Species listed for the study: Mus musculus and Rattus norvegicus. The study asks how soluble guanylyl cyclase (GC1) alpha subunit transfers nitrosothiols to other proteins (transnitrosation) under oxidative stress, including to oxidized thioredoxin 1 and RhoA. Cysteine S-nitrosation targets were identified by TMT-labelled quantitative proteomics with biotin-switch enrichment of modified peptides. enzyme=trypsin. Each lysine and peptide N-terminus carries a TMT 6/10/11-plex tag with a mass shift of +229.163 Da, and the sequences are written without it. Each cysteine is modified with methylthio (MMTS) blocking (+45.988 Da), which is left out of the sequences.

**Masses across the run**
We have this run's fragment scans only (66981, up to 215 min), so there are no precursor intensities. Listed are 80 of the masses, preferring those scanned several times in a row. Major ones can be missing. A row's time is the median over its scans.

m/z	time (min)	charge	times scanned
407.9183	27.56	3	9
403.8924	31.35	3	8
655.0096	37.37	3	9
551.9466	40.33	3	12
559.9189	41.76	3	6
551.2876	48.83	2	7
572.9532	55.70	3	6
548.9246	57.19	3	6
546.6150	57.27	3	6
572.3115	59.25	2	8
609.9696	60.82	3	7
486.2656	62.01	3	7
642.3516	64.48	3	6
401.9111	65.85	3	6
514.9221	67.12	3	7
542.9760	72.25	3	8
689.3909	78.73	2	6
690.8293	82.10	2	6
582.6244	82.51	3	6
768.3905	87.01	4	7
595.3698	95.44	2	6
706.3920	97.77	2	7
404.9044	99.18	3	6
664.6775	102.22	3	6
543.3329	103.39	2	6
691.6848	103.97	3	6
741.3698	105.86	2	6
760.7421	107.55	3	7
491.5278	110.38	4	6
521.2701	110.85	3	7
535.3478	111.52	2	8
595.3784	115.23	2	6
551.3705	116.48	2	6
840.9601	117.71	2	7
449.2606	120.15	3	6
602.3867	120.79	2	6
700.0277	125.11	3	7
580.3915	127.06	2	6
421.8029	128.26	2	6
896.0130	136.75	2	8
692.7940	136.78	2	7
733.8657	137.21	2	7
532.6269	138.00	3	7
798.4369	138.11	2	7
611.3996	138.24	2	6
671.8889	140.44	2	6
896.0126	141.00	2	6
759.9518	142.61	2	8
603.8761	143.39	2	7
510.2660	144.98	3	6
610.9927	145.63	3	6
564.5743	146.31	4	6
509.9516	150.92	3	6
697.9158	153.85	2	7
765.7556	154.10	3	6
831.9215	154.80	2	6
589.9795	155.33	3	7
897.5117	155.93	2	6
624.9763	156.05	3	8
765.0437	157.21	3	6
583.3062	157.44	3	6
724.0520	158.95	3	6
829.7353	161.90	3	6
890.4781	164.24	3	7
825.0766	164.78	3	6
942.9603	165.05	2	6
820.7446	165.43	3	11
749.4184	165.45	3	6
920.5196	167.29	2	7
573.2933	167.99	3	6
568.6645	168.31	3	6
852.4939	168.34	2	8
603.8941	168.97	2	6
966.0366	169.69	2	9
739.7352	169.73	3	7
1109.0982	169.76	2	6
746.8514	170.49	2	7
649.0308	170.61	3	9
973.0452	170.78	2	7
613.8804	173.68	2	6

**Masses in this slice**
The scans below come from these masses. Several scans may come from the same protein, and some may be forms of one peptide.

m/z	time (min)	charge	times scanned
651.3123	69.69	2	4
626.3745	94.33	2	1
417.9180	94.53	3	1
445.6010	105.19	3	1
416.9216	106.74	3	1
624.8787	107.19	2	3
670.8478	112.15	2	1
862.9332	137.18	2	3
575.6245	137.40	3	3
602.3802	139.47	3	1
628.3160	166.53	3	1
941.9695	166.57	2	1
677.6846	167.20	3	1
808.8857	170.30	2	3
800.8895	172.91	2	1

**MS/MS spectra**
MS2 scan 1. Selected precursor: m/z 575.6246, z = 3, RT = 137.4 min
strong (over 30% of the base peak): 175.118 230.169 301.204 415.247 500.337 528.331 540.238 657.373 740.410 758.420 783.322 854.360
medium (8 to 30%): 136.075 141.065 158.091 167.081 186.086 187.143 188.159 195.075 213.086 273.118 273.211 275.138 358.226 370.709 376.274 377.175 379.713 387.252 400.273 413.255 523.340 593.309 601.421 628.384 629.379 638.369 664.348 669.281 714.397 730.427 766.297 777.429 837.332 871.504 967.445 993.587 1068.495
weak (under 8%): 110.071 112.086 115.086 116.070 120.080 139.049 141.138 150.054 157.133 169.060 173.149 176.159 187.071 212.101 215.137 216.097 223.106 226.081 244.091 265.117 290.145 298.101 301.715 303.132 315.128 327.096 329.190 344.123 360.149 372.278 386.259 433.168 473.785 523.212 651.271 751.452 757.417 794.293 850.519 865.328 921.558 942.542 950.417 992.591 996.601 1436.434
Peptide call: AGGIETIANEYSDR
How sure: firm
Source protein: Heat shock 70 kDa protein 4 (Hspa4, O88600, Rattus norvegicus)
Peaks accounted for: y1+ (175.12) | y2+ (290.15) | y3+ (377.18) | y4+ (540.24) | y5+ (669.28) | y6+ (783.32) | y7+ (854.36) | y8+ (967.45) | y9+ (1068.50) | b1+ (301.20) | b2+ (358.23) | b3+ (415.25) | b4+ (528.33) | b5+ (657.37) | b6+ (758.42) | b7+ (871.50) | b8+ (942.54) | y1-NH3+ (158.09) | y2-NH3+ (273.12) | y3-NH3+ (360.15) | y4-NH3+ (523.21) | y5-H2O+ (651.27) | y6-NH3+ (766.30) | y7-NH3+ (837.33) | y8-NH3+ (950.42) | b6-H2O+ (740.41) | a1+ (273.21) | a3+ (387.25) | a4+ (500.34) | a5+ (629.38) | a6+ (730.43) | internal AN (186.09) | internal TI-CO (187.14) | internal TI (215.14) | internal NE-CO (216.10) | internal NE-H2O (226.08) | internal NE (244.09) | internal ANE (315.13) | R-NH3 immonium (112.09) | Y immonium (136.08) | whole tag (230.17)

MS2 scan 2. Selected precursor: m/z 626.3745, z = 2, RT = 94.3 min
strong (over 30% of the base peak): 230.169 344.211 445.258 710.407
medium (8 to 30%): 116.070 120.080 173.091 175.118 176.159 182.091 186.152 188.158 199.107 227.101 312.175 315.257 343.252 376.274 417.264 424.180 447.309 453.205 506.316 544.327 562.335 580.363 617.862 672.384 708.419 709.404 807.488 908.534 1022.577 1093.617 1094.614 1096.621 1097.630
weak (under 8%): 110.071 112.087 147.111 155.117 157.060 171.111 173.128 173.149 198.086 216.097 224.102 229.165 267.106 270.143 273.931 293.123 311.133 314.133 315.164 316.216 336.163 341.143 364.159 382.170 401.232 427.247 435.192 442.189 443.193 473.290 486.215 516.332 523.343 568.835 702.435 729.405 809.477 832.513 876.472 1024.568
Peptide call: NTVQGFK
How sure: firm
Source protein: Heat shock 70 kDa protein 4 (Hspa4, O88600, Rattus norvegicus)
Peaks accounted for: y1+ (376.27) | y2+ (523.34) | y3+ (580.36) | y4+ (708.42) | y5+ (807.49) | y6+ (908.53) | b1+ (344.21) | b2+ (445.26) | b3+ (544.33) | b4+ (672.38) | b5+ (729.41) | b6+ (876.47) | y2-NH3+ (506.32) | b2-H2O+ (427.25) | a1+ (316.22) | a2+ (417.26) | a3+ (516.33) | p-NH3++ (617.86) | F immonium (120.08) | whole tag (230.17)

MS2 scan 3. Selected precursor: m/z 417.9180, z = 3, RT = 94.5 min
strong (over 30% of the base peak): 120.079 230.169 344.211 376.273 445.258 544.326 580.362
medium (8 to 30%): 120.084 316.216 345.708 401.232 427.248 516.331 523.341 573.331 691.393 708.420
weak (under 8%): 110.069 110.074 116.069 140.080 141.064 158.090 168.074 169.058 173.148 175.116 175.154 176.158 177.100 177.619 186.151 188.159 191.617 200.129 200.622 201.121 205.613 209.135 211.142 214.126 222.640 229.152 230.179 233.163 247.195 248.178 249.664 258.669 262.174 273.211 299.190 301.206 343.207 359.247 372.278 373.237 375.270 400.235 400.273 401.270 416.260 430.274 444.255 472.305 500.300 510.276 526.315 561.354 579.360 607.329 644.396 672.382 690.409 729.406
The same neutral mass as scan 2, in a different charge state and at about the same time. Shared peaks include that scan's b2+, b3+, b4+, b5+, y1+, y2+, y3+ and y4+.
Peptide call: NTVQGFK
How sure: firm
Source protein: Heat shock 70 kDa protein 4 (Hspa4, O88600, Rattus norvegicus)
Peaks accounted for: y1+ (376.27) | y2+ (523.34) | y2++ (262.17) | y3+ (580.36) | y4+ (708.42) | b1+ (344.21) | b2+ (445.26) | b3+ (544.33) | b4+ (672.38) | b5+ (729.41) | y1-NH3+ (359.25) | y4-H2O+ (690.41) | y4-NH3+ (691.39) | b2-H2O+ (427.25) | b3-H2O+ (526.32) | a1+ (316.22) | a3+ (516.33) | internal TV (201.12) | F immonium (120.08) | whole tag (230.17)

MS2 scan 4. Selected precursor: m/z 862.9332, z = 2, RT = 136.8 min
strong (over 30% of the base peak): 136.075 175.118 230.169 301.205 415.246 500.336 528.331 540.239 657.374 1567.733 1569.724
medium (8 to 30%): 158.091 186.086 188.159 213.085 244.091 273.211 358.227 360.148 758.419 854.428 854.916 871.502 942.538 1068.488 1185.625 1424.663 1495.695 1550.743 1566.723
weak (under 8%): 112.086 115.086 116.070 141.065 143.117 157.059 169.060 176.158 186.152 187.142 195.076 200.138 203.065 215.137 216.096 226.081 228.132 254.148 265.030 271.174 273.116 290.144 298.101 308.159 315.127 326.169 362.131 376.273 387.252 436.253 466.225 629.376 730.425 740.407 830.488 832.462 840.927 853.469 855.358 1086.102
The same neutral mass as scan 1, in a different charge state. Shared peaks include scan 1's b5+, b6+, b7+, b8+, y1+, y2+, y4+ and y9+.
Peptide call: AGGIETIANEYSDR
How sure: firm
Source protein: Heat shock 70 kDa protein 4 (Hspa4, O88600, Rattus norvegicus)
Peaks accounted for: y1+ (175.12) | y2+ (290.14) | y4+ (540.24) | y9+ (1068.49) | y13+ (1424.66) | b1+ (301.21) | b2+ (358.23) | b3+ (415.25) | b4+ (528.33) | b5+ (657.37) | b6+ (758.42) | b7+ (871.50) | b8+ (942.54) | b10+ (1185.63) | b13+ (1550.74) | y1-NH3+ (158.09) | y2-NH3+ (273.12) | y3-NH3+ (360.15) | b6-H2O+ (740.41) | a1+ (273.21) | a3+ (387.25) | a4+ (500.34) | a5+ (629.38) | a6+ (730.43) | internal AN (186.09) | internal TI-CO (187.14) | internal SD (203.07) | internal TI (215.14) | internal NE-CO (216.10) | internal NE-H2O (226.08) | internal GGI (228.13) | internal NE (244.09) | internal ANE (315.13) | R-NH3 immonium (112.09) | Y immonium (136.08) | whole tag (230.17)

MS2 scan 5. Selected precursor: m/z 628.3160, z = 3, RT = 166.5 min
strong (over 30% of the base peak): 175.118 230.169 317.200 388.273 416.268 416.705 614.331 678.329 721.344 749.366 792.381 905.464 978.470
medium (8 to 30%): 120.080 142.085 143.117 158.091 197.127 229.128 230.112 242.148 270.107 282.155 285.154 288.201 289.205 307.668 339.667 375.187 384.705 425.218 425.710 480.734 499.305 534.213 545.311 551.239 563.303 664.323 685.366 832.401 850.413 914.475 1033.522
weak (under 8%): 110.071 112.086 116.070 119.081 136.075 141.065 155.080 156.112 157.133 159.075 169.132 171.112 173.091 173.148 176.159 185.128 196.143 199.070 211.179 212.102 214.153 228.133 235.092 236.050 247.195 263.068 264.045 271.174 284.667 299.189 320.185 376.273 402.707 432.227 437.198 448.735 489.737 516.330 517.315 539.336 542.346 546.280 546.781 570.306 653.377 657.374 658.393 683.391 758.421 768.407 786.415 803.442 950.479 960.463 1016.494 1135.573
Peptide call: SVM[Oxidation]DATQIAGLNCLR
How sure: firm
Source protein: Heat shock 70 kDa protein 4 (Hspa4, O88600, Rattus norvegicus)
Peaks accounted for: y1+ (175.12) | y2+ (288.20) | y3+ (437.20) | y4+ (551.24) | y5+ (664.32) | y6+ (721.34) | y7+ (792.38) | y8+ (905.46) | y9+ (1033.52) | b1+ (317.20) | b2+ (416.27) | b3+ (563.30) | b4+ (678.33) | b5+ (749.37) | b6+ (850.41) | b7+ (978.47) | y1-NH3+ (158.09) | y2-NH3+ (271.17) | y4-NH3+ (534.21) | y9-NH3+ (1016.49) | b3-CH4SO+ (499.31) | b4-CH4SO+ (614.33) | b5-CH4SO+ (685.37) | b6-CH4SO+ (786.42) | b6-H2O+ (832.40) | b7-CH4SO+ (914.48) | b7-H2O+ (960.46) | a1+ (289.21) | a2+ (388.27) | a7+ (950.48) | internal GL-CO (143.12) | internal AT-H2O (155.08) | internal IA-CO (157.13) | internal GL (171.11) | internal AT (173.09) | internal IA (185.13) | internal TQ-H2O (212.10) | internal QI-CO (214.15) | internal LN (228.13) | internal TQ (230.11) | internal NC-CO (236.05) | internal QI (242.15) | internal M[Oxidation]D (263.07) | internal NC (264.05) | internal GLN (285.15) | R-NH3 immonium (112.09) | whole tag (230.17)

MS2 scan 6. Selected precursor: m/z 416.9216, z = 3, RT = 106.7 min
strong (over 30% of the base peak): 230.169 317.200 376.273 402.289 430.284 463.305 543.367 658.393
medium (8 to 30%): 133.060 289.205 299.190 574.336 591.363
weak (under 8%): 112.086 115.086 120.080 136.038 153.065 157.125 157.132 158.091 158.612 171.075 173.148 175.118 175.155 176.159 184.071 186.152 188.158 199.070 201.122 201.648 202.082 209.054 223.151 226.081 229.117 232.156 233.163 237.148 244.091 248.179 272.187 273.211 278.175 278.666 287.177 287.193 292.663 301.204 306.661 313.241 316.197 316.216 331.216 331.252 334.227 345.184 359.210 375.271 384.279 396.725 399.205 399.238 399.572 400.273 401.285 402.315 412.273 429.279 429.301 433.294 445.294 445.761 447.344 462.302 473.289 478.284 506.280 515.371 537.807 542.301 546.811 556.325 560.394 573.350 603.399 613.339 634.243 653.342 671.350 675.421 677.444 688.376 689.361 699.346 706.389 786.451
Peptide call: SILDQSK
How sure: firm
Source protein: Heat shock 70 kDa protein 4 (Hspa4, O88600, Rattus norvegicus)
Peaks accounted for: y1+ (376.27) | y2+ (463.31) | y2++ (232.16) | y3+ (591.36) | y4+ (706.39) | b1+ (317.20) | b2+ (430.28) | b3+ (543.37) | b4+ (658.39) | b5+ (786.45) | y2-H2O+ (445.29) | y2-H2O++ (223.15) | y3-H2O+ (573.35) | y3-NH3+ (574.34) | y3-H2O++ (287.18) | y4-H2O+ (688.38) | y4-NH3+ (689.36) | y4-NH3++ (345.18) | b2-H2O+ (412.27) | a1+ (289.21) | a2+ (402.29) | a3+ (515.37) | internal LD-CO (201.12) | internal LD (229.12) | internal DQ (244.09) | whole tag (230.17)

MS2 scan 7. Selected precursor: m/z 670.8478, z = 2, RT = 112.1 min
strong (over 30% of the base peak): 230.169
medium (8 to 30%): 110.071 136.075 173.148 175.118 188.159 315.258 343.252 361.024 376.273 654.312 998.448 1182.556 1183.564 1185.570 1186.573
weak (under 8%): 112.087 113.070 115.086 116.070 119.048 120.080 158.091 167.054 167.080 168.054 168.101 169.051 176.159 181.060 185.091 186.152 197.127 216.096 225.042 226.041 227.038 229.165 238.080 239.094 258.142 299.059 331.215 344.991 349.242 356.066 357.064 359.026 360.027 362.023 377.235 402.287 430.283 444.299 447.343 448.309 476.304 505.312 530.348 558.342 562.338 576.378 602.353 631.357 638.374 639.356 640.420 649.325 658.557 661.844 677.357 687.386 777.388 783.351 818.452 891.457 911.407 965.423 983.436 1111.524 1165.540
Peptide call: LSQECEK
How sure: firm
Source protein: Heat shock 70 kDa protein 4 (Hspa4, O88600, Rattus norvegicus)
Peaks accounted for: y1+ (376.27) | y2+ (505.31) | y3+ (654.31) | y4+ (783.35) | y5+ (911.41) | y6+ (998.45) | b1+ (343.25) | b2+ (430.28) | b3+ (558.34) | b4+ (687.39) | b6+ (965.42) | a1+ (315.26) | a2+ (402.29) | a3+ (530.35) | p-H2O++ (661.84) | whole tag (230.17)

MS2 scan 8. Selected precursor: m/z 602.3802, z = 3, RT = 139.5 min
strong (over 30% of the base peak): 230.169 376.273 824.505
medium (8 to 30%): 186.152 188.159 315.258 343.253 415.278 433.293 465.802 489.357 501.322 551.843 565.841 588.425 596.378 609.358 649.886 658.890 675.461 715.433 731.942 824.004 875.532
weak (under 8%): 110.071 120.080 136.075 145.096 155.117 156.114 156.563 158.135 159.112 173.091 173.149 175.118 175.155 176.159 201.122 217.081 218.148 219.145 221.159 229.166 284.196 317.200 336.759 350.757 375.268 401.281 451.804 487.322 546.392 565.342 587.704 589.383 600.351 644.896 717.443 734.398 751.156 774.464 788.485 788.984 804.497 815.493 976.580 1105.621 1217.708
Peptide call: LKETAESVLK
How sure: firm
Source protein: Heat shock 70 kDa protein 4 (Hspa4, O88600, Rattus norvegicus)
Peaks accounted for: y1+ (376.27) | y2+ (489.36) | y3+ (588.43) | y4+ (675.46) | y5+ (804.50) | y6+ (875.53) | y7+ (976.58) | y8+ (1105.62) | y9++ (731.94) | b1+ (343.25) | b2++ (350.76) | b3++ (415.28) | b4++ (465.80) | b5++ (501.32) | b6++ (565.84) | b7+ (1217.71) | b7++ (609.36) | b8++ (658.89) | b9++ (715.43) | b7-H2O++ (600.35) | b8-H2O++ (649.89) | a1+ (315.26) | p-H2O+++ (596.38) | internal TA-CO (145.10) | internal TA (173.09) | internal ES (217.08) | whole tag (230.17)

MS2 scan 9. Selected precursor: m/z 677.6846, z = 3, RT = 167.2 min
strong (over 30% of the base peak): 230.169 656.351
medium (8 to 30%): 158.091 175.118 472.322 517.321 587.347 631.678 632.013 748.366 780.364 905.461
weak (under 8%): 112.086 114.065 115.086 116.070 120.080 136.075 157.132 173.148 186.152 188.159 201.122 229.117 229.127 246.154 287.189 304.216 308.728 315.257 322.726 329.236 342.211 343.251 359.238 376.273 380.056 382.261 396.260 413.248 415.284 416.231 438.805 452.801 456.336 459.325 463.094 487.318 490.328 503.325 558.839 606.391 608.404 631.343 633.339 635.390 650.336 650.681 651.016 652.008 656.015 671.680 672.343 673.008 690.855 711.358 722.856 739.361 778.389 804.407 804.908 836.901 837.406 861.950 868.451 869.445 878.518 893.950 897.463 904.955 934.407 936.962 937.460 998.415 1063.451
Peptide call: GKFLEM[Oxidation]CDDLLAR
How sure: firm
Source protein: Heat shock 70 kDa protein 4 (Hspa4, O88600, Rattus norvegicus)
Peaks accounted for: y1+ (175.12) | y2+ (246.15) | y3+ (359.24) | y4+ (472.32) | y5+ (587.35) | y8+ (998.42) | b1+ (287.19) | b2++ (322.73) | b3++ (396.26) | b4++ (452.80) | b5++ (517.32) | b8++ (722.86) | b9++ (780.36) | b10++ (836.90) | y1-NH3+ (158.09) | y2-NH3+ (229.13) | y3-NH3+ (342.21) | y8-CH4SO+ (934.41) | y9-CH4SO+ (1063.45) | p-CH4SO+++ (656.35) | p-H2O+++ (671.68) | internal CDD (380.06) | R-NH3 immonium (112.09) | F immonium (120.08) | whole tag (230.17) | b10++ isotope (837.41)

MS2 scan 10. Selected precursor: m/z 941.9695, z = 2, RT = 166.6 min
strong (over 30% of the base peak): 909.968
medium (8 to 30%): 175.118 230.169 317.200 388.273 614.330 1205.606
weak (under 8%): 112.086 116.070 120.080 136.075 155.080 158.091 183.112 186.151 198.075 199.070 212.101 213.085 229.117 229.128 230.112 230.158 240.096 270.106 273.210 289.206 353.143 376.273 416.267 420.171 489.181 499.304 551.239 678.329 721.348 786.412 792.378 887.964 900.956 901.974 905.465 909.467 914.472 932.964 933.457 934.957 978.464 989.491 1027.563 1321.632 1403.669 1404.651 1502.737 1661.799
The same neutral mass as scan 5, at another charge and at about the same time. Shared peaks include that scan's b2+, b4+, b7+, y1+, y4+, y6+, y7+ and y8+.
Peptide call: SVM[Oxidation]DATQIAGLNCLR
How sure: firm
Source protein: Heat shock 70 kDa protein 4 (Hspa4, O88600, Rattus norvegicus)
Peaks accounted for: y1+ (175.12) | y4+ (551.24) | y6+ (721.35) | y7+ (792.38) | y8+ (905.47) | y11+ (1205.61) | b1+ (317.20) | b2+ (416.27) | b4+ (678.33) | b7+ (978.46) | y1-NH3+ (158.09) | y3-NH3+ (420.17) | y13-CH4SO+ (1403.67) | y14-CH4SO+ (1502.74) | b3-CH4SO+ (499.30) | b4-CH4SO+ (614.33) | b6-CH4SO+ (786.41) | b7-CH4SO+ (914.47) | a1+ (289.21) | a2+ (388.27) | p-CH4SO++ (909.97) | p-H2O++ (932.96) | p-NH3++ (933.46) | R-NH3 immonium (112.09) | whole tag (230.17)

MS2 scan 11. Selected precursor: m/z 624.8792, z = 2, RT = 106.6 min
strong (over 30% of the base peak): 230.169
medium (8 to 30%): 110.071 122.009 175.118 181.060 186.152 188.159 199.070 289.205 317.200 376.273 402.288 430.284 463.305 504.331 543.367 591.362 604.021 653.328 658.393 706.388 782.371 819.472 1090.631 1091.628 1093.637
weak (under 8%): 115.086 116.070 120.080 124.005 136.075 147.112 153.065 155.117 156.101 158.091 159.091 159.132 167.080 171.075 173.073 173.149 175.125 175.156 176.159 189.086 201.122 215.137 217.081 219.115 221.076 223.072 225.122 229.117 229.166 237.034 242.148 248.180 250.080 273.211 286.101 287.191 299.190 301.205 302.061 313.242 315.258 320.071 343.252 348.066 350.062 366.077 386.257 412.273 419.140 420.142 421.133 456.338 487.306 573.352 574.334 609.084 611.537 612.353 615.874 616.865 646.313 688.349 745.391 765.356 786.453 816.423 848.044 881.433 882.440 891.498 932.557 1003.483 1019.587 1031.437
The same neutral mass as scan 6, at another charge and at about the same time. Shared peaks include that scan's b2+, b3+, b4+, b5+, y1+, y2+, y3+ and y4+.
Peptide call: SILDQSK
How sure: firm
Source protein: Heat shock 70 kDa protein 4 (Hspa4, O88600, Rattus norvegicus)
Peaks accounted for: y1+ (376.27) | y2+ (463.31) | y3+ (591.36) | y4+ (706.39) | y5+ (819.47) | y6+ (932.56) | b1+ (317.20) | b2+ (430.28) | b3+ (543.37) | b4+ (658.39) | b5+ (786.45) | y3-H2O+ (573.35) | y3-NH3+ (574.33) | b2-H2O+ (412.27) | a1+ (289.21) | a2+ (402.29) | p-H2O++ (615.87) | whole tag (230.17)

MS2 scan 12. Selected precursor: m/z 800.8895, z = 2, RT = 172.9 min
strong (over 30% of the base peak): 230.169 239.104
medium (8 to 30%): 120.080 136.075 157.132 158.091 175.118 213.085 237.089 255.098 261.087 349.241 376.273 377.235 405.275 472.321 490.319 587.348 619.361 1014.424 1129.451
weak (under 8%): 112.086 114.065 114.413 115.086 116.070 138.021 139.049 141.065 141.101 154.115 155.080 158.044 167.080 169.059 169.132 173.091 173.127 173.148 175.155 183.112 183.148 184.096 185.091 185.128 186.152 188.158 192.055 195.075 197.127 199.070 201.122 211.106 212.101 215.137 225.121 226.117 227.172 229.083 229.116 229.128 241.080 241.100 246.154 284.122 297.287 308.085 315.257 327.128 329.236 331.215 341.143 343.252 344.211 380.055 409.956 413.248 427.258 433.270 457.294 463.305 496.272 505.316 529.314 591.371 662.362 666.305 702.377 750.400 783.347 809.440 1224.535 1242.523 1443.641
Relative to scan 9, the neutral mass is about 430.27 Da lighter. The peaks in common include that scan's y1+, y2+, y4+ and y5+.
Peptide call: FLEMCDDLLAR
How sure: firm
Source protein: Heat shock 70 kDa protein 4 (Hspa4, O88600, Rattus norvegicus)
Peaks accounted for: y1+ (175.12) | y2+ (246.15) | y4+ (472.32) | y5+ (587.35) | y6+ (702.38) | y10+ (1224.54) | b1+ (377.24) | b2+ (490.32) | b3+ (619.36) | b4+ (750.40) | b6+ (1014.42) | b7+ (1129.45) | b8+ (1242.52) | y1-NH3+ (158.09) | y2-NH3+ (229.13) | a1+ (349.24) | a3+ (591.37) | internal CDD (380.06) | R-NH3 immonium (112.09) | F immonium (120.08) | whole tag (230.17)

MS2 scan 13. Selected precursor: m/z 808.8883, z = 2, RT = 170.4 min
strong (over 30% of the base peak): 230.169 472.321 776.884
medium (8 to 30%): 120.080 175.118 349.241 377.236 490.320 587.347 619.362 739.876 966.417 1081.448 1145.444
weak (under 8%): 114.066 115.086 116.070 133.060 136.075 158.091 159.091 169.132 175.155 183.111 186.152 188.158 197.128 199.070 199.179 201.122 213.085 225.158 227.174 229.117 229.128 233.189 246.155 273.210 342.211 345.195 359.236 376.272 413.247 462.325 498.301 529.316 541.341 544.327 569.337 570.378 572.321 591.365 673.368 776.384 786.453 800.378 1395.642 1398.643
Relative to scan 12, this peptide measures about 16.00 Da heavier. The peaks in common include that scan's b1+, b2+, b3+, y1+, y2+, y4+ and y5+. Shifted by that mass: that scan's b7+ to 1145.44.
Peptide call: FLEM[Oxidation]CDDLLAR
How sure: good
Source protein: Heat shock 70 kDa protein 4 (Hspa4, O88600, Rattus norvegicus)
Peaks accounted for: y1+ (175.12) | y2+ (246.16) | y3+ (359.24) | y4+ (472.32) | y5+ (587.35) | b1+ (377.24) | b2+ (490.32) | b3+ (619.36) | b7+ (1145.44) | y1-NH3+ (158.09) | y2-NH3+ (229.13) | y3-NH3+ (342.21) | y5-H2O+ (569.34) | b6-CH4SO+ (966.42) | b7-CH4SO+ (1081.45) | a1+ (349.24) | a2+ (462.33) | a3+ (591.37) | p-CH4SO++ (776.88) | internal LL-CO (199.18) | internal DL-CO (201.12) | internal LL (227.17) | internal DL (229.12) | F immonium (120.08) | whole tag (230.17)

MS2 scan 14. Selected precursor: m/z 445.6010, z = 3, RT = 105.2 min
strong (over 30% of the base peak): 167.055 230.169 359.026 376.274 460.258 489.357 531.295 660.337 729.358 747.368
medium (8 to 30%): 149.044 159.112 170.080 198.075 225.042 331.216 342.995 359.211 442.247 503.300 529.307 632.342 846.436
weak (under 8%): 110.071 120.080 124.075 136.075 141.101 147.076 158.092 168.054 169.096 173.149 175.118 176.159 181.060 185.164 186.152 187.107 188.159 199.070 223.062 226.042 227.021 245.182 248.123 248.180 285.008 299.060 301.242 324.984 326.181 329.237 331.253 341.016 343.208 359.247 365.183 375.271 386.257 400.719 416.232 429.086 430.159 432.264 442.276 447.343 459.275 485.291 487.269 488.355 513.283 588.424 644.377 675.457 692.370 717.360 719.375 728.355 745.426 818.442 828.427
Compared with scan 8, this peptide measures about 470.34 Da lighter. The peaks in common include scan 8's y1+, y2+, y3+ and y4+. Shifted by that mass: that scan's b7+ to 747.37 (b5+ here).
Peptide call: ETAESVLK
How sure: firm
Source protein: Heat shock 70 kDa protein 4 (Hspa4, O88600, Rattus norvegicus)
Peaks accounted for: y1+ (376.27) | y2+ (489.36) | y2++ (245.18) | y3+ (588.42) | y4+ (675.46) | b1+ (359.21) | b2+ (460.26) | b3+ (531.30) | b4+ (660.34) | b5+ (747.37) | b6+ (846.44) | y1-NH3+ (359.25) | b2-H2O+ (442.25) | b3-H2O+ (513.28) | b5-H2O+ (729.36) | b6-H2O+ (828.43) | a1+ (331.22) | a2+ (432.26) | a3+ (503.30) | a4+ (632.34) | a5+ (719.38) | a6+ (818.44) | internal SV-CO (159.11) | internal SV-H2O (169.10) | internal SV (187.11) | whole tag (230.17)

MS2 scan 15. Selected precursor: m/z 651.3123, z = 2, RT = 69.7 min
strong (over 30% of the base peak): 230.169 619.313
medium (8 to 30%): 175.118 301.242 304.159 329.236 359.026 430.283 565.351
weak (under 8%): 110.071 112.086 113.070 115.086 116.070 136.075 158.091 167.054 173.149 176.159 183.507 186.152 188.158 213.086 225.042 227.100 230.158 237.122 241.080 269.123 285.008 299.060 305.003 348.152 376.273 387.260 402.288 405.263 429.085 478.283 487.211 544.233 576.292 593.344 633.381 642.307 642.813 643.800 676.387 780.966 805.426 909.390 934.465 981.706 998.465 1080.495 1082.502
Peptide call: VTYM[Oxidation]EEER
How sure: firm
Source protein: Heat shock 70 kDa protein 4 (Hspa4, O88600, Rattus norvegicus)
Peaks accounted for: y1+ (175.12) | y2+ (304.16) | b1+ (329.24) | b2+ (430.28) | b3+ (593.34) | b6+ (998.47) | y1-NH3+ (158.09) | y4-H2O+ (544.23) | y7-CH4SO+ (909.39) | b4-CH4SO+ (676.39) | b5-CH4SO+ (805.43) | b6-CH4SO+ (934.47) | a1+ (301.24) | a2+ (402.29) | a3+ (565.35) | p-CH4SO++ (619.31) | p-H2O++ (642.31) | R-NH3 immonium (112.09) | Y immonium (136.08) | whole tag (230.17) | p-H2O++ isotope (642.81)

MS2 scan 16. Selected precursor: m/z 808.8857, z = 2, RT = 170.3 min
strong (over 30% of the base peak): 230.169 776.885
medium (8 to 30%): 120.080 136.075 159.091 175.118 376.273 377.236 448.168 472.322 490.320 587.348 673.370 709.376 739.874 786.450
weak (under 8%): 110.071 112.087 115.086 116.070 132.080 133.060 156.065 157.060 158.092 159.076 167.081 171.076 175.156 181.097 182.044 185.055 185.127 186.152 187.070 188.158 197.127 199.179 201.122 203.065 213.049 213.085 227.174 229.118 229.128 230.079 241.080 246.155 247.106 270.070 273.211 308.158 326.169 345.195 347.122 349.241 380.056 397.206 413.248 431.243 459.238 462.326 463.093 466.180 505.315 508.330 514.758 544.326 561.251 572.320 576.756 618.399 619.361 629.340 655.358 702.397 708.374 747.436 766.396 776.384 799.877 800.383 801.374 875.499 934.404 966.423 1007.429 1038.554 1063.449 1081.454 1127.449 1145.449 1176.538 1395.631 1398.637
Same precursor as scan 13 and at about the same time. Recurring here: that scan's b1+, b2+, b3+, b7+, y1+, y2+, y4+ and y5+.
Peptide call: FLEM[Oxidation]CDDLLAR
How sure: firm
Source protein: Heat shock 70 kDa protein 4 (Hspa4, O88600, Rattus norvegicus)
Peaks accounted for: y1+ (175.12) | y2+ (246.16) | y4+ (472.32) | y5+ (587.35) | y9+ (1127.45) | b1+ (377.24) | b2+ (490.32) | b3+ (619.36) | b4+ (766.40) | b7+ (1145.45) | y1-NH3+ (158.09) | y2-NH3+ (229.13) | y8-CH4SO+ (934.40) | y9-CH4SO+ (1063.45) | y10-CH4SO+ (1176.54) | b4-CH4SO+ (702.40) | b6-CH4SO+ (966.42) | b7-CH4SO+ (1081.45) | a1+ (349.24) | a2+ (462.33) | p-CH4SO++ (776.89) | p-H2O++ (799.88) | internal CDD (380.06) | R-NH3 immonium (112.09) | F immonium (120.08) | whole tag (230.17) | p-H2O++ isotope (800.38)

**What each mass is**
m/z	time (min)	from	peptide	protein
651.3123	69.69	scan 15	VTYM[Oxidation]EEER	Hspa4
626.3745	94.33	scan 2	NTVQGFK	Hspa4
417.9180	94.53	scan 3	NTVQGFK	Hspa4
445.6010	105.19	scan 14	ETAESVLK	Hspa4
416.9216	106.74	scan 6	SILDQSK	Hspa4
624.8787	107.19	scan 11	SILDQSK	Hspa4
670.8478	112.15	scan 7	LSQECEK	Hspa4
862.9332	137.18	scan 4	AGGIETIANEYSDR	Hspa4
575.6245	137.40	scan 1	AGGIETIANEYSDR	Hspa4
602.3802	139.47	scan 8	LKETAESVLK	Hspa4
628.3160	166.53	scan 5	SVM[Oxidation]DATQIAGLNCLR	Hspa4
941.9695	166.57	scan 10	SVM[Oxidation]DATQIAGLNCLR	Hspa4
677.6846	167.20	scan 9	GKFLEM[Oxidation]CDDLLAR	Hspa4
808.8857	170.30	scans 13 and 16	FLEM[Oxidation]CDDLLAR	Hspa4
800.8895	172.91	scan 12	FLEMCDDLLAR	Hspa4

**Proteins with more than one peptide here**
- Scans 1, 2, 3, 4, 5, 6, 7, 8, 9, 10, 11, 12, 13, 14, 15 and 16: 10 peptides of Heat shock 70 kDa protein 4 (Hspa4, O88600, Rattus norvegicus). These scans cover residues 20-33, 62-68, 103-110, 125-134, 155-169, 266-272, 304-316 and 323-329 of its 840 residues.